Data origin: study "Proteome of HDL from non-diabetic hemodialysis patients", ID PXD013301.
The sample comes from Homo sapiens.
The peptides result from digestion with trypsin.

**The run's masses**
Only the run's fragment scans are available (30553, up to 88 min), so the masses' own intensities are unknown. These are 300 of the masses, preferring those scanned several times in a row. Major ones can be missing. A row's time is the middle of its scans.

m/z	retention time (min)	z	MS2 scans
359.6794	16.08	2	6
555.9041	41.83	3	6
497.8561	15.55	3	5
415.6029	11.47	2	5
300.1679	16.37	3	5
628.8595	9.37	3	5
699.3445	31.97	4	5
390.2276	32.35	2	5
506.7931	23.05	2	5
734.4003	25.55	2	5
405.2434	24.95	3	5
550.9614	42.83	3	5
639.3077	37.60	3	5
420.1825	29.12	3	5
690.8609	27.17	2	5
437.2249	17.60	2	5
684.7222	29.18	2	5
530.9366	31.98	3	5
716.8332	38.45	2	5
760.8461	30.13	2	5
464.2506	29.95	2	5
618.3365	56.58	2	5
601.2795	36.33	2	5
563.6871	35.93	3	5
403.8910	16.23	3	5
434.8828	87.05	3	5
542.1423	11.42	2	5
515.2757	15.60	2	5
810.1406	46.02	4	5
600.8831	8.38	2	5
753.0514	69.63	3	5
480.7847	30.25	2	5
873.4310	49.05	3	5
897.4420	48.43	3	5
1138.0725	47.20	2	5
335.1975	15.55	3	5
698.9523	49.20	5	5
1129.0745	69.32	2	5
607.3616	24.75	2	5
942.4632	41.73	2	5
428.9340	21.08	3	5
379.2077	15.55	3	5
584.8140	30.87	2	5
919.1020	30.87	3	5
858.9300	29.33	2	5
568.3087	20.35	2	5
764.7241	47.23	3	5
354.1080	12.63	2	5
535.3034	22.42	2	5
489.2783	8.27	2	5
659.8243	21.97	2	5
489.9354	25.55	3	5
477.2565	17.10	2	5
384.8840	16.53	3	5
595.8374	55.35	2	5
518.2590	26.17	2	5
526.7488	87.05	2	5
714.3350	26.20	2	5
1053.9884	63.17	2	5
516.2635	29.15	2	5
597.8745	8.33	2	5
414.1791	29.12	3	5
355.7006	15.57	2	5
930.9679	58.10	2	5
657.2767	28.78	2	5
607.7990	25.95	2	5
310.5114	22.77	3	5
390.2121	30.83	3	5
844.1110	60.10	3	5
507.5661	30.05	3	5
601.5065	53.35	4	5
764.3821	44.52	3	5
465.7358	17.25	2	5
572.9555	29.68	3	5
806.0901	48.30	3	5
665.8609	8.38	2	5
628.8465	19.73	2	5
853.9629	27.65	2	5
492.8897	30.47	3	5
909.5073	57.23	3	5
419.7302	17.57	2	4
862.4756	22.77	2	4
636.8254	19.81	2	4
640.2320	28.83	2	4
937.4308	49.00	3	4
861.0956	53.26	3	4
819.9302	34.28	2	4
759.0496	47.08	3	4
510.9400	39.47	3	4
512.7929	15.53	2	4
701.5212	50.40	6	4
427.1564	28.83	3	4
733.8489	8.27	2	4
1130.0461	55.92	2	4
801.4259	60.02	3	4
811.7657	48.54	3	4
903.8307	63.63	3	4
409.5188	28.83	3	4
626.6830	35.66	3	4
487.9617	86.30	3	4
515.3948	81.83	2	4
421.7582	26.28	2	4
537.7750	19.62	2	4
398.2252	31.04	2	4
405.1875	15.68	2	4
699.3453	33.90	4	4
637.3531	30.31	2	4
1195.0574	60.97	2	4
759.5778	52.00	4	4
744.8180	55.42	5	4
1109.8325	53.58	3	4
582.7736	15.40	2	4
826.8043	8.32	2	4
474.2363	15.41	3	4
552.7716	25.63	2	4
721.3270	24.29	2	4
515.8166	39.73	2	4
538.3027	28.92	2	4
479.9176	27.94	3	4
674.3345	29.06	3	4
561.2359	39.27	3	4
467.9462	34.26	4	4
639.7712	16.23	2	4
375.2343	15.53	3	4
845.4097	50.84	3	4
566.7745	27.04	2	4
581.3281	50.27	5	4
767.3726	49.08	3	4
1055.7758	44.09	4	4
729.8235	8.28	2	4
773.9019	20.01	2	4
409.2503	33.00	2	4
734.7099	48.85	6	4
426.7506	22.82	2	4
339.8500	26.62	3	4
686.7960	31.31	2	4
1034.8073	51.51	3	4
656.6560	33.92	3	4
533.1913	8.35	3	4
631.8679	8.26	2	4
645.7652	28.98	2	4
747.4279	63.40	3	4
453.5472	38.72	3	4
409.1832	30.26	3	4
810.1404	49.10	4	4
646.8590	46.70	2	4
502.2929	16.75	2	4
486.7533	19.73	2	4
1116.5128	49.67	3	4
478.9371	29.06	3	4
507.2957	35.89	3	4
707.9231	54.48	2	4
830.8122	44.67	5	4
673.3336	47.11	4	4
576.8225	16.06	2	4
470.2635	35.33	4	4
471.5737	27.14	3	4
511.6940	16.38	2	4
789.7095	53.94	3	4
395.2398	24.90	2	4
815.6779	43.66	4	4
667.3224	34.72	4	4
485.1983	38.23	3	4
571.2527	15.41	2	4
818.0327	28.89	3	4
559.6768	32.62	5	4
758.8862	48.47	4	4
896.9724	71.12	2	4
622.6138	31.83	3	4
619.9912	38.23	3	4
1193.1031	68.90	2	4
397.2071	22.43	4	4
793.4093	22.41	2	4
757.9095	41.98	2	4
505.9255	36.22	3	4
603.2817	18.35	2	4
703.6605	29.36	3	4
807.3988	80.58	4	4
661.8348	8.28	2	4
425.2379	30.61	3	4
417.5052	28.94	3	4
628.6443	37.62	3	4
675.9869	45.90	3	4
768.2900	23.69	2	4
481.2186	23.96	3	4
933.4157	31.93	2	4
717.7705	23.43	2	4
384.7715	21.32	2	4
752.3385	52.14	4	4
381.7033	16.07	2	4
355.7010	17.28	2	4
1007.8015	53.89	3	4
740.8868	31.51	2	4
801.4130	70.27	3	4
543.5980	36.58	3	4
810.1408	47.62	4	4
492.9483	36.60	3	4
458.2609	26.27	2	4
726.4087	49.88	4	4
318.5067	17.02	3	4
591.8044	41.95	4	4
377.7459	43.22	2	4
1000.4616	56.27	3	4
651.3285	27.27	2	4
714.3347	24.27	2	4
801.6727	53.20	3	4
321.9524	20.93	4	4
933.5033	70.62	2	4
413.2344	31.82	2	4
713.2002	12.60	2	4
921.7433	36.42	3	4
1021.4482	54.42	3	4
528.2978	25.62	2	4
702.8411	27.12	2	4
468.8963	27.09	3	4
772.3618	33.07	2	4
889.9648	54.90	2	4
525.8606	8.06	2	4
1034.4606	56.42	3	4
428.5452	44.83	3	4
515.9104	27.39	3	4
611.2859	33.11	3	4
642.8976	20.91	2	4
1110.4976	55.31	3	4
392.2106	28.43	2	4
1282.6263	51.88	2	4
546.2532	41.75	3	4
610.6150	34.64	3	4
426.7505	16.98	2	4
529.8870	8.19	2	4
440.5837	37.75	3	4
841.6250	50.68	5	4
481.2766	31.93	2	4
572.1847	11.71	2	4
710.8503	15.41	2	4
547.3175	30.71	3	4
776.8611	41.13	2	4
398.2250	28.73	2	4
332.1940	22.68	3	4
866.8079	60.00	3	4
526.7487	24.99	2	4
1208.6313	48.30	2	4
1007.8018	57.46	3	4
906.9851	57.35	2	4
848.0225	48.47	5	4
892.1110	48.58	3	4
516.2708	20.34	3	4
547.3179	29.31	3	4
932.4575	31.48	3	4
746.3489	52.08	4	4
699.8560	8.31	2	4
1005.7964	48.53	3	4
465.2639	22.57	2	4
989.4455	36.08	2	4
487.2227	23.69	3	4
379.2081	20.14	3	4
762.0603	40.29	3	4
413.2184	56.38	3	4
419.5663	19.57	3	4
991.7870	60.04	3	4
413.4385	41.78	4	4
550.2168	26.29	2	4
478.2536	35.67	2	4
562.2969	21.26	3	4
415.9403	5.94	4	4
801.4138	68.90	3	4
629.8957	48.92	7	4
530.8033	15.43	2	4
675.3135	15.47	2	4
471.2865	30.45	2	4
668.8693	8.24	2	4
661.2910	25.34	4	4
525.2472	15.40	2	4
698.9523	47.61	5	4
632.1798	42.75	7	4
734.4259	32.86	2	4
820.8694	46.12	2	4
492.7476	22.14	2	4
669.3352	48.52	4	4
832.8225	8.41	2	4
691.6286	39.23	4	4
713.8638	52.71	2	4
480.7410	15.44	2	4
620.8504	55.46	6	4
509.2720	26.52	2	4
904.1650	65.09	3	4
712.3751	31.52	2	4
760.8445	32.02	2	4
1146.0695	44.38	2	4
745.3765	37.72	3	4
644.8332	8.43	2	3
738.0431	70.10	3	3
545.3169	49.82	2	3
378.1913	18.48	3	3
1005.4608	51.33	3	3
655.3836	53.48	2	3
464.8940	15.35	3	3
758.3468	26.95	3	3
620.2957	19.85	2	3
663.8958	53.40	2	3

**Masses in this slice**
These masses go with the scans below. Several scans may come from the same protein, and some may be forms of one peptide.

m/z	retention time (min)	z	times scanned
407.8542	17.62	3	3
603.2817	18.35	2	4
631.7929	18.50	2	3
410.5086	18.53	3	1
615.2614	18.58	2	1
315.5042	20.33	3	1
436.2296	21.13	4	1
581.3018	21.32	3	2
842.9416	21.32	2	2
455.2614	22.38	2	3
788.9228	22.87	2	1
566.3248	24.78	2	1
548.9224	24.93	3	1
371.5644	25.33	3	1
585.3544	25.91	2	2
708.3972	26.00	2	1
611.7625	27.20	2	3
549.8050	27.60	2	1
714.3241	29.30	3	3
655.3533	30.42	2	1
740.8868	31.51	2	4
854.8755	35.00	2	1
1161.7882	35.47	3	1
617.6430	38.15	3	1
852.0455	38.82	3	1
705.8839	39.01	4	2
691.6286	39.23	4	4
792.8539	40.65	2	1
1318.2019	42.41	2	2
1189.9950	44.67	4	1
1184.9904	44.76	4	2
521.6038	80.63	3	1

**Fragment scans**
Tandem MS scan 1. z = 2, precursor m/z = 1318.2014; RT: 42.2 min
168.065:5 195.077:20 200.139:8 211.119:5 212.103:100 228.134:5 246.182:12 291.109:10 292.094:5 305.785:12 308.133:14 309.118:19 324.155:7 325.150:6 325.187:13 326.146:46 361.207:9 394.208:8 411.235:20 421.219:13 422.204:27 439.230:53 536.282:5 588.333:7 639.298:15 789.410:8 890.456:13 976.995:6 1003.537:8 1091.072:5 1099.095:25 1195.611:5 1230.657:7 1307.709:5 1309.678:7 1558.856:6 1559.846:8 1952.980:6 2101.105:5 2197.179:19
Best match: NPNLPPETVDSLKNILTSNNIDVK (near certain)
Fragment annotation:
ion	m/z
b2	212.10
b4	439.23
b3	326.15
b4-NH3	422.20
y20²⁺	1099.10
b2-NH3	195.08
a4	411.24
y20	2197.18
b3-NH3	309.12
internal PPETVD	639.30
b3-H2O	308.13
internal PNL	325.19
y8	890.46
b4-H2O	421.22
y2	246.18
y3	361.21
y7	789.41
y9	1003.54
internal NL-CO	200.14
y5	588.33
internal PPE	324.16
y11	1230.66
p-NH3²⁺	1309.68
internal NL	228.13
b5	536.28
b22²⁺	1195.61

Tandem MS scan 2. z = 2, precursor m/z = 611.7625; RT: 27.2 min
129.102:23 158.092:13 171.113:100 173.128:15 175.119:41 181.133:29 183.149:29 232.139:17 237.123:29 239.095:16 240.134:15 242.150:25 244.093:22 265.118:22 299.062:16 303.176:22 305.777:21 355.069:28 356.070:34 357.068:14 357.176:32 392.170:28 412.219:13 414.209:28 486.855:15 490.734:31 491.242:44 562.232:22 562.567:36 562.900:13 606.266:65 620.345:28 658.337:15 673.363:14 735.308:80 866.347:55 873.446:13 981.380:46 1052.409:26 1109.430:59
Best match: LGADMEDVC(+57.02)GR (near certain)
Fragment annotation:
ion	m/z
b2	171.11
y6	735.31
y5	606.27
y10	1109.43
y7	866.35
y8	981.38
y4	491.24
y1	175.12
b4	357.18
y3	392.17
y9	1052.41
b3	242.15
internal GAD	244.09
y2	232.14
y1-NH3	158.09

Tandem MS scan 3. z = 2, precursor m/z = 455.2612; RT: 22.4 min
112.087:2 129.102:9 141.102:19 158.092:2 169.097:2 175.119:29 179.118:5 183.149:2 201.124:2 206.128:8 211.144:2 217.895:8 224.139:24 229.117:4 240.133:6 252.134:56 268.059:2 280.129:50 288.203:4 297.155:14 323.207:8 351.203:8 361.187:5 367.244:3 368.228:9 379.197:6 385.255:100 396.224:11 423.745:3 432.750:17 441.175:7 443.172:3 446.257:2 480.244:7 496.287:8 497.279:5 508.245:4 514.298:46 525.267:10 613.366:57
Best match: not identified

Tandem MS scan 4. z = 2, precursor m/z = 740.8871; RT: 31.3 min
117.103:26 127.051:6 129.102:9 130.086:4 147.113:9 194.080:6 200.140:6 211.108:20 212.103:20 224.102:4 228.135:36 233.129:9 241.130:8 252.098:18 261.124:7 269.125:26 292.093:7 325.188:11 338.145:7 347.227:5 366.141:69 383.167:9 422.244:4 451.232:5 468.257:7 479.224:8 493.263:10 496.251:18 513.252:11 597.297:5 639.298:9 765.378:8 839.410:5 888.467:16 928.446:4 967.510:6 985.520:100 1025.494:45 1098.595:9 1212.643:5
Best match: unidentified

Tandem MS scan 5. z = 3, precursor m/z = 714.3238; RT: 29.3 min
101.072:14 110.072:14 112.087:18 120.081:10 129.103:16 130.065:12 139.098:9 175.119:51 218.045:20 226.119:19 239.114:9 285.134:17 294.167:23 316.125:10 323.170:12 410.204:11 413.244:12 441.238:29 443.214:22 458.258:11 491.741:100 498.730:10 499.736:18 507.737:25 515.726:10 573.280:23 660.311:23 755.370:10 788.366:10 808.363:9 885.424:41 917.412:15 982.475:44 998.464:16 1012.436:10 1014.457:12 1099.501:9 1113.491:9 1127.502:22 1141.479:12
Best match: unknown

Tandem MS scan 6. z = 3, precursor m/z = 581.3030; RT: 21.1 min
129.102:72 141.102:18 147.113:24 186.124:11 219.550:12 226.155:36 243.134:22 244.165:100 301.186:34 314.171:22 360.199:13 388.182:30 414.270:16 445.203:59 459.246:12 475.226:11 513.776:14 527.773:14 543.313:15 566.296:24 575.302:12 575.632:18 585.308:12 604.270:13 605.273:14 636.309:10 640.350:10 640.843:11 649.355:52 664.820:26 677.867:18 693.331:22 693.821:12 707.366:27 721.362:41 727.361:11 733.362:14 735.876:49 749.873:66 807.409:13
Best match: SGK(+57.02)DPDRFRPDGLPK (long shot) or (+57.02)-SGKDPDRFRPDGLPK (long shot) or SGKD(+57.02)PDRFRPDGLPK (long shot)
Fragment annotation (best match):
ion	m/z
y2	244.17
y1-H2O	129.10
b13²⁺	749.87
b4	445.20
y11²⁺	649.36
y2-H2O	226.16
b11²⁺	664.82
y1	147.11
b12²⁺	693.33
p-NH3³⁺	575.63
y4	414.27
y9²⁺	543.31
p-H2O³⁺	575.30
y11-NH3²⁺	640.84
y11-H2O²⁺	640.35

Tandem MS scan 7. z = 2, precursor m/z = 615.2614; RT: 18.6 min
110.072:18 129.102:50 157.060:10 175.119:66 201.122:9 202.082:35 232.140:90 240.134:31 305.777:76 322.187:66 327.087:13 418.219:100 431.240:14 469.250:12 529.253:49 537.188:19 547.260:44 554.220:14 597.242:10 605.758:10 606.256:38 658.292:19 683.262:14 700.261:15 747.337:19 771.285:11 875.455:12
Best match: SNEKAEEWGR + an aluminium ion in place of three protons (+23.958 Da) (site open) (very likely)
Fragment annotation:
ion	m/z
y3	418.22
y2	232.14
y1	175.12
y4-H2O	529.25
y4	547.26
p-H2O²⁺	606.26
b2	202.08
y5	700.26
b6	683.26

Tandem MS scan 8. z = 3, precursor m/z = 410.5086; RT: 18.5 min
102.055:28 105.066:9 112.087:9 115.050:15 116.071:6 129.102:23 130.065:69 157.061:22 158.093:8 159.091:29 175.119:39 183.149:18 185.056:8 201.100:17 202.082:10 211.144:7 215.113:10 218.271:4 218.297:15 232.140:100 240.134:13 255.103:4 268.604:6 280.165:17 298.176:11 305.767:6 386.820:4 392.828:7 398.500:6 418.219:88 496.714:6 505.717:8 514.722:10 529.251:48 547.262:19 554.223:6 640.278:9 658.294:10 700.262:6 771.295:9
Same neutral mass as scan 7, in a different charge state and at about the same time. Shared peaks include scan 7's b2, y1, y2, y3, y4 and y5.
Best match: SNEKAEEWGR with an aluminium ion in place of three protons (+23.958 Da); the site is not settled (very likely)
Fragment annotation:
ion	m/z
y2	232.14
y3	418.22
y4-H2O	529.25
y1	175.12
W immonium	159.09
E immonium	102.06
y4	547.26
y3-NH3²⁺	201.10
y2-NH3	215.11
b2	202.08
y8²⁺	514.72
y6	771.30
R-NH3 immonium	112.09
y1-NH3	158.09
y8-H2O²⁺	505.72
b2-NH3	185.06
y5	700.26

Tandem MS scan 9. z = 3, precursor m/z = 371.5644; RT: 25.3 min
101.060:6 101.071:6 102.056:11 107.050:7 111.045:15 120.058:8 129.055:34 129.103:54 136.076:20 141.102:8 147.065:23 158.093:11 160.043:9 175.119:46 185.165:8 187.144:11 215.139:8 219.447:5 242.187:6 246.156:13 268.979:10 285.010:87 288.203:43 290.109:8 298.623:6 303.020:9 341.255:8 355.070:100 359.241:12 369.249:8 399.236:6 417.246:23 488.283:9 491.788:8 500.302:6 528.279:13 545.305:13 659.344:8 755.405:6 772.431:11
Best match: IKVLNQELR (near certain)
Fragment annotation:
ion	m/z
y1	175.12
y2	288.20
y3	417.25
y4	545.31
y4-NH3	528.28
E immonium	102.06
y1-NH3	158.09
y6	772.43
b3	341.26
y8-NH3²⁺	491.79
y5	659.34
y8²⁺	500.30
b2	242.19
y6-NH3	755.41
Q immonium	101.07
y3-H2O	399.24

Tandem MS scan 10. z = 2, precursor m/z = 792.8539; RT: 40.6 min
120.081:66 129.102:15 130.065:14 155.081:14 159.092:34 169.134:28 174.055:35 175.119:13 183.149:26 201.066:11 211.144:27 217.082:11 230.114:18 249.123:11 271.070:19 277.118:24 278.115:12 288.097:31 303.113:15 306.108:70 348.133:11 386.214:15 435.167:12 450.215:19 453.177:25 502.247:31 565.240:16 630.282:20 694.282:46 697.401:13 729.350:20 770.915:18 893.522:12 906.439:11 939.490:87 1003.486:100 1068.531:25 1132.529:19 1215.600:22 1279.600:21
Best match: SW(+31.99)FEPLVEDM(+15.99)QR (very likely)
Fragment annotation:
ion	m/z
y8	1003.49
y8-CH4SO	939.49
b2	306.11
F immonium	120.08
y5	694.28
W immonium	159.09
b2-H2O	288.10
y8²⁺	502.25
internal PL	211.14
internal PL-CO	183.15
b3	453.18
y9-CH4SO	1068.53
internal FE	277.12
y10-CH4SO	1215.60
y10	1279.60
y6-CH4SO	729.35
y5-CH4SO	630.28
y3	450.22
y9	1132.53
y4	565.24
y3-CH4SO	386.21
y1	175.12
b3-H2O	435.17
a2	278.12
y7	906.44
internal FE-CO	249.12

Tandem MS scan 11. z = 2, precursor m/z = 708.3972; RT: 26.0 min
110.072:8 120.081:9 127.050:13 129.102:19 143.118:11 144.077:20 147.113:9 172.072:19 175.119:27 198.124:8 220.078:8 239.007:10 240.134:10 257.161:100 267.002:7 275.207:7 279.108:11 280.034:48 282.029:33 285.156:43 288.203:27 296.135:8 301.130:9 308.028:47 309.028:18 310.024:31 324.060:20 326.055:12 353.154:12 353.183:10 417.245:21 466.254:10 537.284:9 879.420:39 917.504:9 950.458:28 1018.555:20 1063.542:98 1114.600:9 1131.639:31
Best match: (+57.02)-NILTSNNIDVKK (very likely)
Fragment annotation:
ion	m/z
a2	257.16
b2	285.16
y10	1131.64
y9	1018.56
a1	144.08
b1	172.07
y1-H2O	129.10
y8	917.50
y10-NH3	1114.60
y1	147.11
y2	275.21

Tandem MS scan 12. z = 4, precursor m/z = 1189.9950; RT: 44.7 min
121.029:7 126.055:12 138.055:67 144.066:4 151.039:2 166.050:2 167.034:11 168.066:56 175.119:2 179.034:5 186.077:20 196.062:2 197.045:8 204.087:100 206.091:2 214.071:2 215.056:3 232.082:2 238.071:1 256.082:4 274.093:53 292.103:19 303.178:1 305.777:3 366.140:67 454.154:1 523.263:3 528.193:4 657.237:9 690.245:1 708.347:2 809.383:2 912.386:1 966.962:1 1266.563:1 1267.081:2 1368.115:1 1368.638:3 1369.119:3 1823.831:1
Best match: TELFSSSC(+57.02)PGGIMLNETGQGYQR, glycosylated (about 2223 Da of glycan, composition uncertain), taking the precursor as the M+2 isotope peak (very likely)
Fragment annotation:
ion	m/z
ox HexNAc	204.09
ox HexHexNAc	366.14
ox HexNAc fragment	138.06
ox HexNAc-2H2O	168.07
ox HexNAc-H2O	186.08
ox Hex2HexNAc	528.19
ox HexNAc fragment	144.07
y4	523.26
y6	708.35
y1	175.12
y7	809.38
Y1²⁺	1368.12
y2	303.18
b8	912.39
Y0²⁺	1266.56

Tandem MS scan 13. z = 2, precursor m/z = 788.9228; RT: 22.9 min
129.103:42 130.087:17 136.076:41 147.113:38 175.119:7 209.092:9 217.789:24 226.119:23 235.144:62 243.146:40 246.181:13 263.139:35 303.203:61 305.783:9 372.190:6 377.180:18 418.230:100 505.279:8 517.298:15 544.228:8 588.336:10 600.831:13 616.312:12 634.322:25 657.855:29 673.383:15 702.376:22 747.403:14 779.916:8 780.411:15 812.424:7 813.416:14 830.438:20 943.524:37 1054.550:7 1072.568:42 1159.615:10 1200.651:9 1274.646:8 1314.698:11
Best match: YVNKEIQNAVN(+0.98)GVK (near certain)
Fragment annotation:
ion	m/z
y4	418.23
a2	235.14
y3	303.20
y10	1072.57
y1-H2O	129.10
Y immonium	136.08
internal NK	243.15
y1	147.11
y9	943.52
b2	263.14
y12²⁺	657.86
b5	634.32
y7	702.38
y8	830.44
b3	377.18
y1-NH3	130.09
y5	517.30
p-NH3²⁺	780.41
b6	747.40
y8-NH3	813.42
y2	246.18
y11²⁺	600.83
b5-H2O	616.31
y12	1314.70
y6	588.34
b10	1159.62
y11	1200.65
p-H2O²⁺	779.92
b4	505.28
b11	1274.65
y10-H2O	1054.55
internal NKE	372.19

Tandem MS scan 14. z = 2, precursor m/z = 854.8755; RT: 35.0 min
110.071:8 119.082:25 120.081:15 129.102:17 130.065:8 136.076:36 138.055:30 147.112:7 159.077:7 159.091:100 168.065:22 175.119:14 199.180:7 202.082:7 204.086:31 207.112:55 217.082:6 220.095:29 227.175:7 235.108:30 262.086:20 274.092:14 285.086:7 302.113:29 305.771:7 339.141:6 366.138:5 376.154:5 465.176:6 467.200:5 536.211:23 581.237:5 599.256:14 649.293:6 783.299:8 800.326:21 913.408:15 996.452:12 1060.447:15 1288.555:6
Best match: AYWDIM(+15.99)ISNHQNSN (near certain)
Fragment annotation:
ion	m/z
W immonium	159.09
a2	207.11
Y immonium	136.08
b2	235.11
internal WD	302.11
y2	220.10
b4	536.21
y7	800.33
y9	1060.45
y8	913.41
y5	599.26
b8	996.45
H immonium	110.07
y7-NH3	783.30
y2-H2O	202.08
internal SNH	339.14
y11	1288.56
internal YWD	465.18
b5	649.29
internal DIM(+15.99)	376.15
internal SNHQ	467.20
y5-H2O	581.24

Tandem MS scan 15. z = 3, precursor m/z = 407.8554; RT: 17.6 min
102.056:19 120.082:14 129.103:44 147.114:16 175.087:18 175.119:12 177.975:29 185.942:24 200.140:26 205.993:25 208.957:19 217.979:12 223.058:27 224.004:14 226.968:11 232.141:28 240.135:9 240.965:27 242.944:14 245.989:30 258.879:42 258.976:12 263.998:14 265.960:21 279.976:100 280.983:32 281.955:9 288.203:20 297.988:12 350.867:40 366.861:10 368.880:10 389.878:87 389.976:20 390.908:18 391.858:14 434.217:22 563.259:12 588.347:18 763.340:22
Best match: SNEKAEEW(+15.99)GR (toss-up)
Fragment annotation:
ion	m/z
y2	232.14
y3	434.22
y6	763.34
E immonium	102.06
y1	175.12
y4	563.26

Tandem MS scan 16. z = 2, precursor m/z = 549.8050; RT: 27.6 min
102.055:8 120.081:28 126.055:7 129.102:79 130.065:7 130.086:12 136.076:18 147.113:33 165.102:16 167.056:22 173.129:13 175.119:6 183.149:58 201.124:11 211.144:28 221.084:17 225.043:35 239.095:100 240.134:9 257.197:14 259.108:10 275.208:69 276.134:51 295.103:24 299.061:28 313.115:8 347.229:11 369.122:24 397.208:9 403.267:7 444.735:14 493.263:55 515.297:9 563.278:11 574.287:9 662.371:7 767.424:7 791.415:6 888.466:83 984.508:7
Best match: LPPETVDSLK (near certain)
Fragment annotation:
ion	m/z
y8	888.47
y1-H2O	129.10
a2	183.15
y9²⁺	493.26
y1	147.11
b2	211.14
y8²⁺	444.74
y1-NH3	130.09
y3	347.23
E immonium	102.06
y6	662.37
y7	791.42

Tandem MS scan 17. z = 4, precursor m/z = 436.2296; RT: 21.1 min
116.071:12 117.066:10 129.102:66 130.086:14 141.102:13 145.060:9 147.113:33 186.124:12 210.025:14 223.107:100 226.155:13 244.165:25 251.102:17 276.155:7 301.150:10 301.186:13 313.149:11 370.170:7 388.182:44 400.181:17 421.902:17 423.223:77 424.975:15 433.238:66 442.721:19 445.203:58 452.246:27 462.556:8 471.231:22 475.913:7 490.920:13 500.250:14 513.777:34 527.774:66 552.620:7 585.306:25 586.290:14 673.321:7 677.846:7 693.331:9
Best match: SGKDPDRFRPD(+57.02)GLPK (long shot) or SGKDPD(+57.02)RFRPDGLPK (long shot) or SGK(+57.02)DPDRFRPDGLPK (long shot) or (+57.02)-SGKDPDRFRPDGLPK (long shot)
Fragment annotation (best match):
ion	m/z
y1-H2O	129.10
b4	388.18
y1	147.11
y11³⁺	452.25
y2	244.17
b13³⁺	500.25
y1-NH3	130.09
y2-H2O	226.16
a2	117.07
internal GKD	301.15
b12²⁺	693.33
b2	145.06
b12³⁺	462.56
b4-H2O	370.17

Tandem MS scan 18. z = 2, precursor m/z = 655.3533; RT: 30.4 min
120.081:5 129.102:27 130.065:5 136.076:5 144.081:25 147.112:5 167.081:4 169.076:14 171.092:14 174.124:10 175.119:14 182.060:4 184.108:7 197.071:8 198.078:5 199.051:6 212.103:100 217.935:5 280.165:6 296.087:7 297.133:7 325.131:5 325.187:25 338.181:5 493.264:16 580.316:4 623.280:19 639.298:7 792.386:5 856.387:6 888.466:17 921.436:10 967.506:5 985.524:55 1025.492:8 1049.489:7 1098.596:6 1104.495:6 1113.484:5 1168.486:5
Compared with scan 16, the neutral mass is about 211.10 Da heavier. Shared peaks include that scan's y1, y8 and y9²⁺.
Best match: PNLPPETVDSLK (very likely)
Fragment annotation:
ion	m/z
b2	212.10
y9	985.52
y1-H2O	129.10
b3	325.19
y8	888.47
y9²⁺	493.26
internal PPETVD	639.30
a2	184.11
y10	1098.60
y1	147.11
y9-H2O	967.51

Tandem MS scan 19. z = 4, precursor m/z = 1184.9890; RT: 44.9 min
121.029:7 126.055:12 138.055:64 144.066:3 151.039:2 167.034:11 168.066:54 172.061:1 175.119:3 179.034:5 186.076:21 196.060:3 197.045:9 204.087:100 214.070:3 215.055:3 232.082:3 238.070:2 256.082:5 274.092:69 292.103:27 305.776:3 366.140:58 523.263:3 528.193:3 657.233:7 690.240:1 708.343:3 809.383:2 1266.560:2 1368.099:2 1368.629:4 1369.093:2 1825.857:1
Best match: not identified

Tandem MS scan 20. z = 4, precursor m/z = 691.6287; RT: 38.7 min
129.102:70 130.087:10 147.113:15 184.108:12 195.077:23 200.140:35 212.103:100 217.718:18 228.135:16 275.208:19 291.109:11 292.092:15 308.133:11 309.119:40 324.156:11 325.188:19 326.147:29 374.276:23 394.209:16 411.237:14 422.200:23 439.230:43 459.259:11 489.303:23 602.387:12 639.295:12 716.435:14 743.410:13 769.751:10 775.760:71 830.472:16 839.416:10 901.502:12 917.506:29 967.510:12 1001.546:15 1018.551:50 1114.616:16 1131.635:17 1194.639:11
Compared with scan 1, this peptide measures about 128.10 Da heavier. Shared peaks include scan 1's b2, b3 and b4. Moved by the same mass: scan 1's y2 to 374.28 (y3 here), y3 to 489.30 (y4 here), y5 to 716.44 (y6 here), y7 to 917.51 (y8 here), y8 to 1018.55 (y9 here).
Best match: NPNLPPETVDSLKNILTSNNIDVKK (near certain)
Fragment annotation:
ion	m/z
b2	212.10
y21³⁺	775.76
y1-H2O	129.10
y9	1018.55
b4	439.23
b3-NH3	309.12
internal NL-CO	200.14
b3	326.15
y8	917.51
b2-NH3	195.08
b4-NH3	422.20
y3	374.28
y4	489.30
internal PNL	325.19
y2	275.21
y10	1131.64
internal NL	228.14
y7	830.47
y20²⁺	1114.62
y1	147.11
y6	716.44
a4	411.24
y20³⁺	743.41
b18²⁺	967.51
a2	184.11
y5	602.39
y16²⁺	901.50
internal PPETVD	639.30
b3-H2O	308.13
internal PPE	324.16
y8²⁺	459.26
y1-NH3	130.09

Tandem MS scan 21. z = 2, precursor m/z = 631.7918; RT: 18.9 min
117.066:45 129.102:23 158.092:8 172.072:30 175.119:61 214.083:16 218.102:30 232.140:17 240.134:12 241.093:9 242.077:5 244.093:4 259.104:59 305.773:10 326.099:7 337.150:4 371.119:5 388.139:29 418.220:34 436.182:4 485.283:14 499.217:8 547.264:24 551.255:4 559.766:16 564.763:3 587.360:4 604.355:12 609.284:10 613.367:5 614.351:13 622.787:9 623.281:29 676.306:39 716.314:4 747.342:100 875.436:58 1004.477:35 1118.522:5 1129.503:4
Compared with scan 7, the neutral mass is about 33.06 Da heavier. Recurring here: that scan's y1, y2, y3 and y4. Shifted by that mass: scan 7's b6 to 716.31.
Best match: (+57.02)-SNEKAEEWGR (very likely)
Fragment annotation:
ion	m/z
y6	747.34
y1	175.12
b2	259.10
y7	875.44
a1	117.07
y5	676.31
y8	1004.48
y3	418.22
p-NH3²⁺	623.28
y4	547.26
y2	232.14
y9²⁺	559.77
b2-H2O	241.09
p-H2O²⁺	622.79
y1-NH3	158.09
b4-NH3	499.22
y9	1118.52
b3-NH3	371.12
b2-NH3	242.08
b6	716.31
y9-NH3²⁺	551.26
internal NE	244.09

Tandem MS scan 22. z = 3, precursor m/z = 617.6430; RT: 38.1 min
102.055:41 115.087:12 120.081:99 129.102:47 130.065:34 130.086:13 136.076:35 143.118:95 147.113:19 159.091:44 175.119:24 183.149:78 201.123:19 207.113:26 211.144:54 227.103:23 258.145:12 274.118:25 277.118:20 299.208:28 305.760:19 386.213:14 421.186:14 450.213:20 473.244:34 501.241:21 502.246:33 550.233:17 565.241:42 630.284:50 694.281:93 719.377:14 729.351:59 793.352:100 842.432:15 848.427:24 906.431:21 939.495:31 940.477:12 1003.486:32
Best match: LK(+57.02)SWFEPLVEDM(+15.99)QR (toss-up) or (+57.02)-LKSWFEPLVEDM(+15.99)QR (long shot)
Fragment annotation (best match):
ion	m/z
y6	793.35
F immonium	120.08
y5	694.28
internal PL-CO	183.15
y6-CH4SO	729.35
internal PL	211.14
y5-CH4SO	630.28
W immonium	159.09
y4	565.24
E immonium	102.06
b7²⁺	473.24
y8²⁺	502.25
y8	1003.49
b2	299.21
y4-H2O²⁺	274.12
b6	848.43
y1	175.12
internal EP	227.10
y7	906.43
y4-CH4SO	501.24
y3	450.21
internal FE	277.12
y7-CH4SO	842.43
internal SWF	421.19
y3-CH4SO	386.21

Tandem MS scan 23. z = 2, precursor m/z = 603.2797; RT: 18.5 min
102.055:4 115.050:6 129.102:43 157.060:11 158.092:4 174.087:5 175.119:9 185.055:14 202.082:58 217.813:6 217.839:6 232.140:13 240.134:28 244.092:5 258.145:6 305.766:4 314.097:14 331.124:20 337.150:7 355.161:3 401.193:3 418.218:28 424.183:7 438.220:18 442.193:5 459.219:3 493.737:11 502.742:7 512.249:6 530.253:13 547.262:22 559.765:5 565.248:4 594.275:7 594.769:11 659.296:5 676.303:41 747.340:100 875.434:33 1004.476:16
Against scan 21, this peptide measures about 57.02 Da lighter. Recurring here: scan 21's y2, y3, y4, y5, y6, y7, y8 and y9²⁺. Shifted by that mass: that scan's b2 to 202.08, b6 to 659.30.
Best match: SNEKAEEWGR (near certain)
Fragment annotation:
ion	m/z
y6	747.34
b2	202.08
y5	676.30
y7	875.43
y3	418.22
internal EK-H2O	240.13
y4	547.26
b3	331.12
y7²⁺	438.22
y8	1004.48
b3-NH3	314.10
b2-NH3	185.06
y2	232.14
b5	530.25
p-NH3²⁺	594.77
y8-H2O²⁺	493.74
y1	175.12
p-H2O²⁺	594.28
y8²⁺	502.74
internal EK	258.15
b5-H2O	512.25
a2	174.09
b6	659.30
b4-NH3	442.19
y9²⁺	559.77
internal NE	244.09
E immonium	102.06
y1-NH3	158.09
y3-NH3	401.19
b4	459.22

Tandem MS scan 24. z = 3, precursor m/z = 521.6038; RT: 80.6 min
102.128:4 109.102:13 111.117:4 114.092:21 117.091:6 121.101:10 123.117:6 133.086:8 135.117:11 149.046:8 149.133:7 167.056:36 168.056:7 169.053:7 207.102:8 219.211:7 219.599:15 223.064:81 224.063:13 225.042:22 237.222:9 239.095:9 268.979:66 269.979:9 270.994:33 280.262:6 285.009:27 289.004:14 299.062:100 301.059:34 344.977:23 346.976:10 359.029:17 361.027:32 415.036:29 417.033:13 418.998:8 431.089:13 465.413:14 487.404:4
Best match: none found

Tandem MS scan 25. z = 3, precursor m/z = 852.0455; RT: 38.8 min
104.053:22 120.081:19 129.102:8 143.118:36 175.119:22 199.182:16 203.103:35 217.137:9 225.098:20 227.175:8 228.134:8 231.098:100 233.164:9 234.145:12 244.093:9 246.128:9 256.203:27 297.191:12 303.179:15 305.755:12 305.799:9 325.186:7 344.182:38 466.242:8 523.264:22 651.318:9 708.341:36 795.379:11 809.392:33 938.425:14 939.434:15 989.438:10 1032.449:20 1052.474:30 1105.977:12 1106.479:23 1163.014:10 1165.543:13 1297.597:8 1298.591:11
Best match: unassigned

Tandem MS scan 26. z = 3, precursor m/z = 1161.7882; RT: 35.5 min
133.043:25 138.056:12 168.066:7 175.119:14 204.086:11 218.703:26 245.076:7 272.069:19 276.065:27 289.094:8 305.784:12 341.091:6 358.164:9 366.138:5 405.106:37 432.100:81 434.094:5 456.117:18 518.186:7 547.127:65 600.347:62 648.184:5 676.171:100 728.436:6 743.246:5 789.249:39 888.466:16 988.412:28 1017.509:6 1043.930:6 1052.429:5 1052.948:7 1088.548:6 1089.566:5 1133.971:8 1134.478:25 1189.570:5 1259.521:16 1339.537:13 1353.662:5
Best match: C(+57.02)QC(+57.02)DELC(+57.02)SYYQ(+0.98)SC(+57.02)C(+57.02)TDYTAEC(+57.02)KPQVTR (likely) or C(+57.02)QC(+57.02)DELC(+57.02)SYYQSC(+57.02)C(+57.02)TDYTAEC(+57.02)KPQVTR picked at isotope +1 (long shot)
Fragment annotation (best match):
ion	m/z
b5-NH3	676.17
b3-NH3	432.10
b4-NH3	547.13
y5	600.35
b6-NH3	789.25
internal C(+57.02)DE	405.11
y16²⁺	988.41
internal C(+57.02)D	276.07
a1	133.04
y18²⁺	1134.48
b2-NH3	272.07
y20²⁺	1259.52
y7	888.47
y1	175.12
y21²⁺	1339.54
b2	289.09
y17²⁺	1052.95
internal DE	245.08
y17-H2O²⁺	1043.93
y6	728.44
y9	1088.55
y8	1017.51

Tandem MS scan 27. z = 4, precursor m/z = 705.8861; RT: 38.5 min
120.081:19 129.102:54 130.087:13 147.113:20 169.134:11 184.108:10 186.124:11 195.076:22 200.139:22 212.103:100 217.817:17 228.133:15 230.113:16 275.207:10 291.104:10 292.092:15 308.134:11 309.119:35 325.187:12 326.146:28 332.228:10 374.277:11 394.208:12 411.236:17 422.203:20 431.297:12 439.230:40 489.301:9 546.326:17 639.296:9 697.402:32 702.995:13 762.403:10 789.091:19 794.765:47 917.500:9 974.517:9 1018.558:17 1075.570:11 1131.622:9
Best match: NPNLPPETVDSLK(+57.02)NILTSNNIDVKK (long shot) or NPNLPPE(+57.02)TVDSLKNILTSNNIDVKK (long shot) or NPNLPPETVD(+57.02)SLKNILTSNNIDVKK (long shot)
Fragment annotation (best match):
ion	m/z
b2	212.10
y1-H2O	129.10
y21³⁺	794.77
b4	439.23
b3-NH3	309.12
b3	326.15
b2-NH3	195.08
internal NL-CO	200.14
b4-NH3	422.20
y1	147.11
a4	411.24
y9	1018.56
internal NL	228.13
y1-NH3	130.09
internal PNL	325.19
b3-H2O	308.13
y3	374.28
y20³⁺	762.40
a2	184.11
y2	275.21
internal PPETVD	639.30
y8	917.50
y10	1131.62
y4	489.30

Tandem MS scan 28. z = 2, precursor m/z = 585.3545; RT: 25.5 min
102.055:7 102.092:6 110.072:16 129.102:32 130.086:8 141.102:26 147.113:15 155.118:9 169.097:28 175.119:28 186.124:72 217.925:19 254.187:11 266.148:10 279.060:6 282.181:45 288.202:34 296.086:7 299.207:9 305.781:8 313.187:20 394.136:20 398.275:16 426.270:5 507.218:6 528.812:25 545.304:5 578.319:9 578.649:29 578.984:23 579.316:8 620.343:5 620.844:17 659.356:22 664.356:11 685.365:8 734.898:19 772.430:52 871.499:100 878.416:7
Relative to scan 9, the neutral mass is about 57.02 Da heavier. Shared peaks include that scan's y1, y2, y4 and y6. Shifted by that mass, divided by the ion's charge: that scan's b2 to 299.21, b3 to 398.28, y8²⁺ to 528.81.
Best match: IK(+57.02)VLNQELR (likely) or (+57.02)-IKVLNQELR (long shot)
Fragment annotation (best match):
ion	m/z
y7	871.50
y6	772.43
b2-NH3	282.18
y2	288.20
y1	175.12
y8²⁺	528.81
b3	398.28
b2	299.21
E immonium	102.06
y4	545.30

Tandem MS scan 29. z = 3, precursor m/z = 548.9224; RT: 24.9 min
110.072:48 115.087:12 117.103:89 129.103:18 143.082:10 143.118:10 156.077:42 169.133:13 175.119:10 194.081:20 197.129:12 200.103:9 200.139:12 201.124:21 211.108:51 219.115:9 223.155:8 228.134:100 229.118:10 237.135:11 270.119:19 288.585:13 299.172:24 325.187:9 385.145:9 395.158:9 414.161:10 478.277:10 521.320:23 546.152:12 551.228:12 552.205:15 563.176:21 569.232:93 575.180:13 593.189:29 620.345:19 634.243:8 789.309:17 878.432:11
Best match: VQAAVGTSAAPVPSDNH + an aluminium ion in place of three protons (+23.958 Da) (site open) (toss-up)
Fragment annotation:
ion	m/z
b2	228.13
b2-NH3	211.11
H immonium	110.07
y1	156.08
y5	593.19
b3	299.17
y2	270.12
y7	789.31
internal PV-CO	169.13
y5-NH3²⁺	288.59
y5-H2O	575.18
y11-H2O²⁺	551.23
internal AA-CO	115.09
a2	200.14
internal PV	197.13
internal AA	143.08
internal QA	200.10
y7²⁺	395.16
internal PVPSD(+23.96)N	634.24

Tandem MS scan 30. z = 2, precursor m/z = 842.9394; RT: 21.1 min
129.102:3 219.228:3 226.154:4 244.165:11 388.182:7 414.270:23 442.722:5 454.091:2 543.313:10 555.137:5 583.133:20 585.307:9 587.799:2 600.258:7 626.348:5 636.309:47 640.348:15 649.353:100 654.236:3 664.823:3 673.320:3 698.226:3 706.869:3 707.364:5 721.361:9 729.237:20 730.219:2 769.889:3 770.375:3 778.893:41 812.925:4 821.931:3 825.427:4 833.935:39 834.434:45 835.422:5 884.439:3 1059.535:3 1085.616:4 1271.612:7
Best match: SGKDPDRFRPDGLPK (near certain)
Fragment annotation:
ion	m/z
y11²⁺	649.35
b11²⁺	636.31
p-NH3²⁺	834.43
p-H2O²⁺	833.94
y4	414.27
y11-H2O²⁺	640.35
y2	244.17
y9²⁺	543.31
b13²⁺	721.36
b11	1271.61
b4	388.18
b6	600.26
y6	626.35
y9	1085.62
y2-H2O	226.15
y1-H2O	129.10
y12²⁺	706.87
b9	1059.54
b14²⁺	769.89
b12²⁺	664.82

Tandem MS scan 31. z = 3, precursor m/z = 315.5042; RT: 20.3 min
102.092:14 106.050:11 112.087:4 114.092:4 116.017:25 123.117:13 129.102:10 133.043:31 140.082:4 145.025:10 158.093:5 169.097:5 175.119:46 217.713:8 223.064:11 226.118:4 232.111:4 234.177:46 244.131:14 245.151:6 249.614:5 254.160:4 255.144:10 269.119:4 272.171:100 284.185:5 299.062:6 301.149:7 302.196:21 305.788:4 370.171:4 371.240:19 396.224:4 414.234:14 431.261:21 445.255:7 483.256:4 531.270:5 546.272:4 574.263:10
Best match: KDGLC(+57.02)VPR (near certain)
Fragment annotation:
ion	m/z
y2	272.17
y1	175.12
C(cam) immonium	133.04
y3	371.24
b2	244.13
b4	414.23
b5	574.26
y2-NH3	255.14
b3	301.15
y1-NH3	158.09
y4	531.27
y2-H2O	254.16
b2-H2O	226.12
a5	546.27
b4-H2O	396.22
R-NH3 immonium	112.09

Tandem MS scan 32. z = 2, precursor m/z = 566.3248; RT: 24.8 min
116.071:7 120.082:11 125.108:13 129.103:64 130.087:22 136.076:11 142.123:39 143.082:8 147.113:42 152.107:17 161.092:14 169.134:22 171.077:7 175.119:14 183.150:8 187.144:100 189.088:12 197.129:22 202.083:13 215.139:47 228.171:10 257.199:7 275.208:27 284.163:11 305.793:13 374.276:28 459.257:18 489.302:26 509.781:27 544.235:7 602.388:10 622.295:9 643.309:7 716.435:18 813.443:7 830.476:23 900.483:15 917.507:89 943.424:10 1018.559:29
Against scan 11, this peptide measures about 284.14 Da lighter. The peaks in common include that scan's y1, y2, y8 and y9.
Best match: LTSNNIDVKK (near certain)
Fragment annotation:
ion	m/z
a2	187.14
y8	917.51
y1-H2O	129.10
b2	215.14
y1	147.11
y9	1018.56
y3	374.28
y9²⁺	509.78
y2	275.21
y4	489.30
y7	830.48
b2-H2O	197.13
y1-NH3	130.09
y6	716.44
y8²⁺	459.26
y8-NH3	900.48
internal TS-CO	161.09
internal SN	202.08
internal TS	189.09
b3-H2O	284.16
y5	602.39
internal VK	228.17
y2-H2O	257.20
y7-NH3	813.44
internal TS-H2O	171.08

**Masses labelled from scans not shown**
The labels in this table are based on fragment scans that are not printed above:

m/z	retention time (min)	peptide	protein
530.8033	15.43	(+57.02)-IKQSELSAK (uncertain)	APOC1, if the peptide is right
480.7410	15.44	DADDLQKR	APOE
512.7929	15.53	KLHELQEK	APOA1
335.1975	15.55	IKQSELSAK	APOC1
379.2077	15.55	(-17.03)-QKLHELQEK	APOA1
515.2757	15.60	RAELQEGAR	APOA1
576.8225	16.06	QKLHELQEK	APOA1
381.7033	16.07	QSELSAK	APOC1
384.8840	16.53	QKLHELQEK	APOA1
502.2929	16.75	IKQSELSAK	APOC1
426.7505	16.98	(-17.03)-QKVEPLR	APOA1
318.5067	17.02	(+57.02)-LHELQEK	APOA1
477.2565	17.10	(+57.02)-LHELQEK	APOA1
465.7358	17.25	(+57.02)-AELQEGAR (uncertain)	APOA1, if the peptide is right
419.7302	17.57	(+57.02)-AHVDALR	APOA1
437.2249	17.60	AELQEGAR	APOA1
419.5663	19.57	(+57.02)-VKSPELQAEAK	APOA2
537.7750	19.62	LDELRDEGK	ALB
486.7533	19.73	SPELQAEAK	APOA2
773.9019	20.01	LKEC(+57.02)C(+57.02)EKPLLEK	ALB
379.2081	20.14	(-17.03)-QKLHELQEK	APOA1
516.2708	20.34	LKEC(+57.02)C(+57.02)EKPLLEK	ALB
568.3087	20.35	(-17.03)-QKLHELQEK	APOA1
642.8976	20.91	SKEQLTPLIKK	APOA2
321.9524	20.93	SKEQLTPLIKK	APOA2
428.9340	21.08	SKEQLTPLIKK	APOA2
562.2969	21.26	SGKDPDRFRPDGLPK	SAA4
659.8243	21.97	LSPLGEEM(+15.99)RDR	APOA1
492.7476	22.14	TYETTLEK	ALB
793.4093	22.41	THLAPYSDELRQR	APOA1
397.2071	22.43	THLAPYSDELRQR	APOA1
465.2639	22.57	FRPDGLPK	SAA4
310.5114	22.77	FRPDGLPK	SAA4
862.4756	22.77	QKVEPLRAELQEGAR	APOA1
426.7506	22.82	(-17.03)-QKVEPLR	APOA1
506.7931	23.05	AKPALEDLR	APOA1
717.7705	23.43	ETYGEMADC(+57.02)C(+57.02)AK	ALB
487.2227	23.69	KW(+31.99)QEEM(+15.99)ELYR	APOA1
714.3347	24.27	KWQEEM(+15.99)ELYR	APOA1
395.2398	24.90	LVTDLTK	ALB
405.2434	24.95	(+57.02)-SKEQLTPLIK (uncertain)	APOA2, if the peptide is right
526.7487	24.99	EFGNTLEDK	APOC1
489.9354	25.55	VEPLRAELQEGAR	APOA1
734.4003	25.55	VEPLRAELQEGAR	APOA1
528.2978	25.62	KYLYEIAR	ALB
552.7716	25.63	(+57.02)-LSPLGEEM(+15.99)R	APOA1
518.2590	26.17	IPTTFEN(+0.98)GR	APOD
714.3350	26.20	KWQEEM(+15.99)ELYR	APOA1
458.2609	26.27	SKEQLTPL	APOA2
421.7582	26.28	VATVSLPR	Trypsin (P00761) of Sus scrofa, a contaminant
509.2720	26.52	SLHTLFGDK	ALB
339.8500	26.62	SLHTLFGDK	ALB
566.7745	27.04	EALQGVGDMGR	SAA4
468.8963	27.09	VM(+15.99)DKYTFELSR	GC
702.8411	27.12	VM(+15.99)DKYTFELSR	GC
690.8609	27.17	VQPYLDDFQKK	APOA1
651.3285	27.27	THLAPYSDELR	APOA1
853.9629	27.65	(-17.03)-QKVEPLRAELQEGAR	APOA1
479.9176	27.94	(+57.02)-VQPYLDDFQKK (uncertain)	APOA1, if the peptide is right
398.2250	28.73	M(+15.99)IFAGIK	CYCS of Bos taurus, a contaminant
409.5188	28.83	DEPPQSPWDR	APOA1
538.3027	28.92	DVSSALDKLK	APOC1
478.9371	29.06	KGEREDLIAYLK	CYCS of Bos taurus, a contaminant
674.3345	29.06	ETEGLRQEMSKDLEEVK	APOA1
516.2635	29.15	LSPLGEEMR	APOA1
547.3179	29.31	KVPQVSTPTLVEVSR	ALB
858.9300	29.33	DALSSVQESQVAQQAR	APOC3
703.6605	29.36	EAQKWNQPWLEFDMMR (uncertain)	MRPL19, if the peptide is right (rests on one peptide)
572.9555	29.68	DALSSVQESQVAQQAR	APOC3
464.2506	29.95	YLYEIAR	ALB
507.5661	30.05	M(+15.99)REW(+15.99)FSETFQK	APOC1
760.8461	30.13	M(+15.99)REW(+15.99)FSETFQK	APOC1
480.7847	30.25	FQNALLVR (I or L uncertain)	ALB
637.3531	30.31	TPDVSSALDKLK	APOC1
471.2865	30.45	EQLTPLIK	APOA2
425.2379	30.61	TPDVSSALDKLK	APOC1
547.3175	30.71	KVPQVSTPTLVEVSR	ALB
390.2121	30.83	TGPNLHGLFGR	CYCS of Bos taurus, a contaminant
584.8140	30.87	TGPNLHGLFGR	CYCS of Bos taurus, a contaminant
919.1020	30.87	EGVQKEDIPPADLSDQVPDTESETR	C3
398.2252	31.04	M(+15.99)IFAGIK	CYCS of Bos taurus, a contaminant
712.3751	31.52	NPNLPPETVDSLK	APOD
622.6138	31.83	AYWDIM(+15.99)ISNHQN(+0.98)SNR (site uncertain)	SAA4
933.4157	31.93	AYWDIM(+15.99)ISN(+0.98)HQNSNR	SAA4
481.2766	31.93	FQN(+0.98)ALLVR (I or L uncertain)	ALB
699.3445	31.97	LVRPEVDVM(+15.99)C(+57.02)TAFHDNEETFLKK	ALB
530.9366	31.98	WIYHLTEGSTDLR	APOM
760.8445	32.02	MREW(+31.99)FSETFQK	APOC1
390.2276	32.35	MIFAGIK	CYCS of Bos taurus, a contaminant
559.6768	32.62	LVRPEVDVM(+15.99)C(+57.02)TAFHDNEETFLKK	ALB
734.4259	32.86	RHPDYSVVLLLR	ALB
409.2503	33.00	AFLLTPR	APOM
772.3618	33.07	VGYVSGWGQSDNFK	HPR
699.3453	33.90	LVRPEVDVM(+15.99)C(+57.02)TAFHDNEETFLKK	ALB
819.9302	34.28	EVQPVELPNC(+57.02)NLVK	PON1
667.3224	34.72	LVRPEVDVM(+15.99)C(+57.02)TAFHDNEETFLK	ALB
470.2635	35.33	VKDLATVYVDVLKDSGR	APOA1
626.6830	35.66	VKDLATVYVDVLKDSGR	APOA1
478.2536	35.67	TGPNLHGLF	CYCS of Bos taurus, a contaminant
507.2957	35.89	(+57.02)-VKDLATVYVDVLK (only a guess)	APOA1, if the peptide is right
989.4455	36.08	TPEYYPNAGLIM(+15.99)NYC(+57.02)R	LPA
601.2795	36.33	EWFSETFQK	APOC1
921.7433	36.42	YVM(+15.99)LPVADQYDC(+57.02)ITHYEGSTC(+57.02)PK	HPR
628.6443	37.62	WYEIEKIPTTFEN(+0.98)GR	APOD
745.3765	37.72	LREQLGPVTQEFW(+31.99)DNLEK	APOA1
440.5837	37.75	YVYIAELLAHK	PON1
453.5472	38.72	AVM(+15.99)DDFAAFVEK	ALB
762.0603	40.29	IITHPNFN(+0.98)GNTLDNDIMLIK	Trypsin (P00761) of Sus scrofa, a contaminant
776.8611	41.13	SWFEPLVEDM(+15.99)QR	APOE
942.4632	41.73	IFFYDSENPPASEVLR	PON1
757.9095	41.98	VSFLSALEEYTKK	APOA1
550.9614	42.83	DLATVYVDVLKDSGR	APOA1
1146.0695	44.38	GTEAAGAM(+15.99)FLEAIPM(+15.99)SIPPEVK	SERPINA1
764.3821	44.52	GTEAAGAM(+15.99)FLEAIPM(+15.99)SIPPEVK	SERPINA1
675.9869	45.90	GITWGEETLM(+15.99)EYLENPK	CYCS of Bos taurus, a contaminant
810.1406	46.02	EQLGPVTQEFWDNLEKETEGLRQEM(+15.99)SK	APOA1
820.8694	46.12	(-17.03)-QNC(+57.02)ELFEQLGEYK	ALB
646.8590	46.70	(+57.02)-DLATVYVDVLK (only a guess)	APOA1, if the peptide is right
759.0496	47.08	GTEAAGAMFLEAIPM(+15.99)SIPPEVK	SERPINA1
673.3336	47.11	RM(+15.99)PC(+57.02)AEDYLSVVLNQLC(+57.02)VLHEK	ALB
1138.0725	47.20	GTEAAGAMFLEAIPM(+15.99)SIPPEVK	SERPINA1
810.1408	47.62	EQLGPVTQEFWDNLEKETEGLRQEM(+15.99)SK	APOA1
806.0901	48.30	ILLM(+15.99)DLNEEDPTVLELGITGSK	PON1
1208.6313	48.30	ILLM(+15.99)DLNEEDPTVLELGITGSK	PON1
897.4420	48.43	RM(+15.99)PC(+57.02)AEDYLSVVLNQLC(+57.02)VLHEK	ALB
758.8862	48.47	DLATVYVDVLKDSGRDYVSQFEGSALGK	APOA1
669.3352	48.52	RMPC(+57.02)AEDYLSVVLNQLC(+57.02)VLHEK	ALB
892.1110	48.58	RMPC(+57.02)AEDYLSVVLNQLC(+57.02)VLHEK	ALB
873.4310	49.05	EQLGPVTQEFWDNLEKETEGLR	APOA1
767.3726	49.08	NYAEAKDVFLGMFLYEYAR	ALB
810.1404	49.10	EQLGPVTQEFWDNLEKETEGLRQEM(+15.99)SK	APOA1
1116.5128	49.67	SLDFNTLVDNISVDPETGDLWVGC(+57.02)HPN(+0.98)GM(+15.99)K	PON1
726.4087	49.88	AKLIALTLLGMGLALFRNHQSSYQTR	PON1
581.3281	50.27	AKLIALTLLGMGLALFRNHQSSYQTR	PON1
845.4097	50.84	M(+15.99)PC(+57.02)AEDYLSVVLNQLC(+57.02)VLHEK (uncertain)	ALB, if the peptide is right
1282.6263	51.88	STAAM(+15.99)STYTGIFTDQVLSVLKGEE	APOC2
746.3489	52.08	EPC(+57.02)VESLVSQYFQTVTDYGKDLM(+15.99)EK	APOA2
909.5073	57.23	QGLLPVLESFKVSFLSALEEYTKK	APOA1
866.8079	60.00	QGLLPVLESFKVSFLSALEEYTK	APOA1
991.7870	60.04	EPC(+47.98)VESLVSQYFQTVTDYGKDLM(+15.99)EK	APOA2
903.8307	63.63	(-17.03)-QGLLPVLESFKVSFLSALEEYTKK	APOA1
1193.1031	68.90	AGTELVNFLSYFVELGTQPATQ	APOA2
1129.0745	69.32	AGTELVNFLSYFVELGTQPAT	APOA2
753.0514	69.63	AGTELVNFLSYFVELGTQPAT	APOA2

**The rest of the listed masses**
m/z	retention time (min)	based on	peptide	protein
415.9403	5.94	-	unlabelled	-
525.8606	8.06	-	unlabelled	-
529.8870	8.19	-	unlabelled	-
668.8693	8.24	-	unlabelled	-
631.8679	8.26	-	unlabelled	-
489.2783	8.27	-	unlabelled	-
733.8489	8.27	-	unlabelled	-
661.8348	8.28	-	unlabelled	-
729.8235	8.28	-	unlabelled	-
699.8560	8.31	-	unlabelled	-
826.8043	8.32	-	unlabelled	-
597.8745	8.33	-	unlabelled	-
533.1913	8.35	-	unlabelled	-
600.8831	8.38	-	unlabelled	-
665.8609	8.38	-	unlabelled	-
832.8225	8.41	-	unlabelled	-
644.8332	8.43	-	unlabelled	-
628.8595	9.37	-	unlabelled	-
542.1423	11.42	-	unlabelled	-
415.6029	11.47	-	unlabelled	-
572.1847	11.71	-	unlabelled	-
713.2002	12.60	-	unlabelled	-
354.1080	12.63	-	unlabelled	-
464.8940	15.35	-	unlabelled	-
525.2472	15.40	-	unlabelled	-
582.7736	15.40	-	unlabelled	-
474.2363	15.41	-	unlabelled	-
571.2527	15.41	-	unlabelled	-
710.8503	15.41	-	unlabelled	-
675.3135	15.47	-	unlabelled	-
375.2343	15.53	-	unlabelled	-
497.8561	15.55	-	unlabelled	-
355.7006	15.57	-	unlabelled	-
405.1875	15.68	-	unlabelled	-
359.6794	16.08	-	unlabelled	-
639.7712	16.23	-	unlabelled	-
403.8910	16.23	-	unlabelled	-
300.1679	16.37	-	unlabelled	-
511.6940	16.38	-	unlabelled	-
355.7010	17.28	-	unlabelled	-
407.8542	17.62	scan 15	SNEKAEEW(+15.99)GR (only a guess)	SAA4, if the peptide is right
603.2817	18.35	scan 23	SNEKAEEWGR	SAA4
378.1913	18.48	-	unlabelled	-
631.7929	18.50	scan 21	(+57.02)-SNEKAEEWGR	SAA4
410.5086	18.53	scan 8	SNEKAEEWGR + an aluminium ion in place of three protons (+23.958 Da) (site open)	SAA4
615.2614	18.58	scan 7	SNEKAEEWGR, carrying an aluminium ion in place of three protons (+23.958 Da) at an undetermined site	SAA4
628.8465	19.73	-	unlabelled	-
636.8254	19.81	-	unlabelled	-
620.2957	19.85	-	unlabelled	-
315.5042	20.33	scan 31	KDGLC(+57.02)VPR	APOM
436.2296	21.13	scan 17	SGKDPDRFRPD(+57.02)GLPK (only a guess)	SAA4, if the peptide is right
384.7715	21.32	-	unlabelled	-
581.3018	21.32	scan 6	SGK(+57.02)DPDRFRPDGLPK (only a guess)	SAA4, if the peptide is right
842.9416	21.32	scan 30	SGKDPDRFRPDGLPK	SAA4
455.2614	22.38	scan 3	unlabelled	-
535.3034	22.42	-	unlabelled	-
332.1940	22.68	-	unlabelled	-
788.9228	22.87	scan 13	YVNKEIQNAVN(+0.98)GVK	CLU
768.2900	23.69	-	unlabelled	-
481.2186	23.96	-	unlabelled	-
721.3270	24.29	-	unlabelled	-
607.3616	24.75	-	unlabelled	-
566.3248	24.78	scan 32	LTSNNIDVKK	APOD
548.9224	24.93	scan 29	VQAAVGTSAAPVPSDNH + an aluminium ion in place of three protons (+23.958 Da) (site open) (only a guess)	APOE, if the peptide is right
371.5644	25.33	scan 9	IKVLNQELR	APOD
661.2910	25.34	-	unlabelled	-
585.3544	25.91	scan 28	IK(+57.02)VLNQELR (site uncertain)	APOD
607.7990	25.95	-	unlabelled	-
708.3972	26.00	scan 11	(+57.02)-NILTSNNIDVKK	APOD
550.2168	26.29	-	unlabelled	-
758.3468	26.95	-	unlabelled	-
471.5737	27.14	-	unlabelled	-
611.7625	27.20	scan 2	LGADMEDVC(+57.02)GR	APOE
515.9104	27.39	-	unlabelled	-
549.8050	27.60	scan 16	LPPETVDSLK	APOD
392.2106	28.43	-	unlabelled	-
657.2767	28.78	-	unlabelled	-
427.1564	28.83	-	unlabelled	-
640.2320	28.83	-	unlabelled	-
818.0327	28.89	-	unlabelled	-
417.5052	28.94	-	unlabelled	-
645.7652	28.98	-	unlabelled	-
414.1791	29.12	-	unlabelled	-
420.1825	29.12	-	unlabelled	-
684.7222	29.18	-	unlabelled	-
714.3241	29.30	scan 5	unlabelled	-
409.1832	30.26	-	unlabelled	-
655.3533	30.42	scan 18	PNLPPETVDSLK	APOD
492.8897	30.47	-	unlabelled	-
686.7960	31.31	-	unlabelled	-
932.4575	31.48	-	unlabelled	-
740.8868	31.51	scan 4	unlabelled	-
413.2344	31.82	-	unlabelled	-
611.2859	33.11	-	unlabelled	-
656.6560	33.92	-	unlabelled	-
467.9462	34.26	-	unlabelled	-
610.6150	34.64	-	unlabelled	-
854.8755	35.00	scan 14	AYWDIM(+15.99)ISNHQNSN	SAA4
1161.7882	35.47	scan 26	C(+57.02)QC(+57.02)DELC(+57.02)SYYQ(+0.98)SC(+57.02)C(+57.02)TDYTAEC(+57.02)KPQVTR (uncertain)	VTN
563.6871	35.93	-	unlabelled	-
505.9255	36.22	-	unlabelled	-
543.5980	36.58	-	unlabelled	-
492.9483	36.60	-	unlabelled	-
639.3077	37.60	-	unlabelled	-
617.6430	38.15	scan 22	LK(+57.02)SWFEPLVEDM(+15.99)QR (only a guess)	APOE, if the peptide is right
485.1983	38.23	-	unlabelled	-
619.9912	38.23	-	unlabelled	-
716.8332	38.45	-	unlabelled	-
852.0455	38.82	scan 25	unlabelled	-
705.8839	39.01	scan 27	NPNLPPETVDSLK(+57.02)NILTSNNIDVKK (only a guess)	APOD, if the peptide is right
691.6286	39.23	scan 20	NPNLPPETVDSLKNILTSNNIDVKK	APOD
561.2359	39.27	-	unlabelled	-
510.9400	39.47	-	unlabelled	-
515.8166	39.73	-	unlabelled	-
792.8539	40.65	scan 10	SW(+31.99)FEPLVEDM(+15.99)QR	APOE
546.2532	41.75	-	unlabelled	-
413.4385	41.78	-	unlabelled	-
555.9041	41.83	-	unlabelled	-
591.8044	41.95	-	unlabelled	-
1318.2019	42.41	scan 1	NPNLPPETVDSLKNILTSNNIDVK	APOD
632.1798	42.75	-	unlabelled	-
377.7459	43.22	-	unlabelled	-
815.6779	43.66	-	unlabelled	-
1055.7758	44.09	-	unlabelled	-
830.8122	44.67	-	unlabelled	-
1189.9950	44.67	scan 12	TELFSSSC(+57.02)PGGIMLNETGQGYQR with an N-glycan of about 2223 Da, composition not settled, taking the precursor as the M+2 isotope peak	APOM
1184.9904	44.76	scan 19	unlabelled	-
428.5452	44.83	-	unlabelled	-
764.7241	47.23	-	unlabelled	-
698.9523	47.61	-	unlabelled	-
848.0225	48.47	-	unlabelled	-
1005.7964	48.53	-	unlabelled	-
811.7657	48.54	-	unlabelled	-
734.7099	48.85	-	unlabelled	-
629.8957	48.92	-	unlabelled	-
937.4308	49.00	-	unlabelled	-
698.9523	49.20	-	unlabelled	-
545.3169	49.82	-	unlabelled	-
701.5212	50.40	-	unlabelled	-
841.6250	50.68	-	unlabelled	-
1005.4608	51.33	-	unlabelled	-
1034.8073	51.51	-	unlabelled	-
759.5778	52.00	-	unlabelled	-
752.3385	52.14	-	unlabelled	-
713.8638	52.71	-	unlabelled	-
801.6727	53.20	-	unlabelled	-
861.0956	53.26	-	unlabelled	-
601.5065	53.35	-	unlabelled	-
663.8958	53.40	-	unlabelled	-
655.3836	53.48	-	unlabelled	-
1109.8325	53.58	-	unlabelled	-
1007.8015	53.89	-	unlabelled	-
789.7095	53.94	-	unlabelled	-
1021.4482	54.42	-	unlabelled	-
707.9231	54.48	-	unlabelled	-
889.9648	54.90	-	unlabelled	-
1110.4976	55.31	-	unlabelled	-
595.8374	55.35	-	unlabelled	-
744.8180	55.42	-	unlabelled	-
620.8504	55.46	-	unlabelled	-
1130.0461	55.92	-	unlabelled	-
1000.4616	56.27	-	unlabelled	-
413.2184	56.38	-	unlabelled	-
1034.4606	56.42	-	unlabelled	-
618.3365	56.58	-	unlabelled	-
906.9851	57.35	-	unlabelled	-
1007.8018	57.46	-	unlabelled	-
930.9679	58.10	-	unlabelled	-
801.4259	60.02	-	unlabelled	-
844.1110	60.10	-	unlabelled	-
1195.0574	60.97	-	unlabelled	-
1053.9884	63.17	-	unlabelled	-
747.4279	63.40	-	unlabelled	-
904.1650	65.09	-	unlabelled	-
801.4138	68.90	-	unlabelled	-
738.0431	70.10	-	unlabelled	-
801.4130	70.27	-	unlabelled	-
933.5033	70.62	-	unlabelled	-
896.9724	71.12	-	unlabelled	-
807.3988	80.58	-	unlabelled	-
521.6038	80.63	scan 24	unlabelled	-
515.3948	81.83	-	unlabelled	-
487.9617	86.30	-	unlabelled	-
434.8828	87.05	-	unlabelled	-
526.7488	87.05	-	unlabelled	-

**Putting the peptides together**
- Scans 1, 9, 11, 16, 18, 20, 28 and 32: 7 peptides of Apolipoprotein D (APOD, P05090). These scans cover residues 74-82 and 152-176 of its 189 residues. Scan 27 may belong here too.
- Scans 2 and 10: 2 peptides of Apolipoprotein E (APOE, P02649). These scans cover residues 122-132 and 281-292 of its 317 residues. Scans 22 and 29 may belong here too.
- Scans 7, 8, 14, 21, 23 and 30: 3 peptides of Serum amyloid A-4 protein (SAA4, P35542). These scans cover residues 38-51 and 104-128 of its 130 residues. Scans 6, 15 and 17 may belong here too.
- Scans 12 and 31: 2 peptides of Apolipoprotein M (APOM, O95445). These scans cover residues 91-98 and 121-143 of its 188 residues.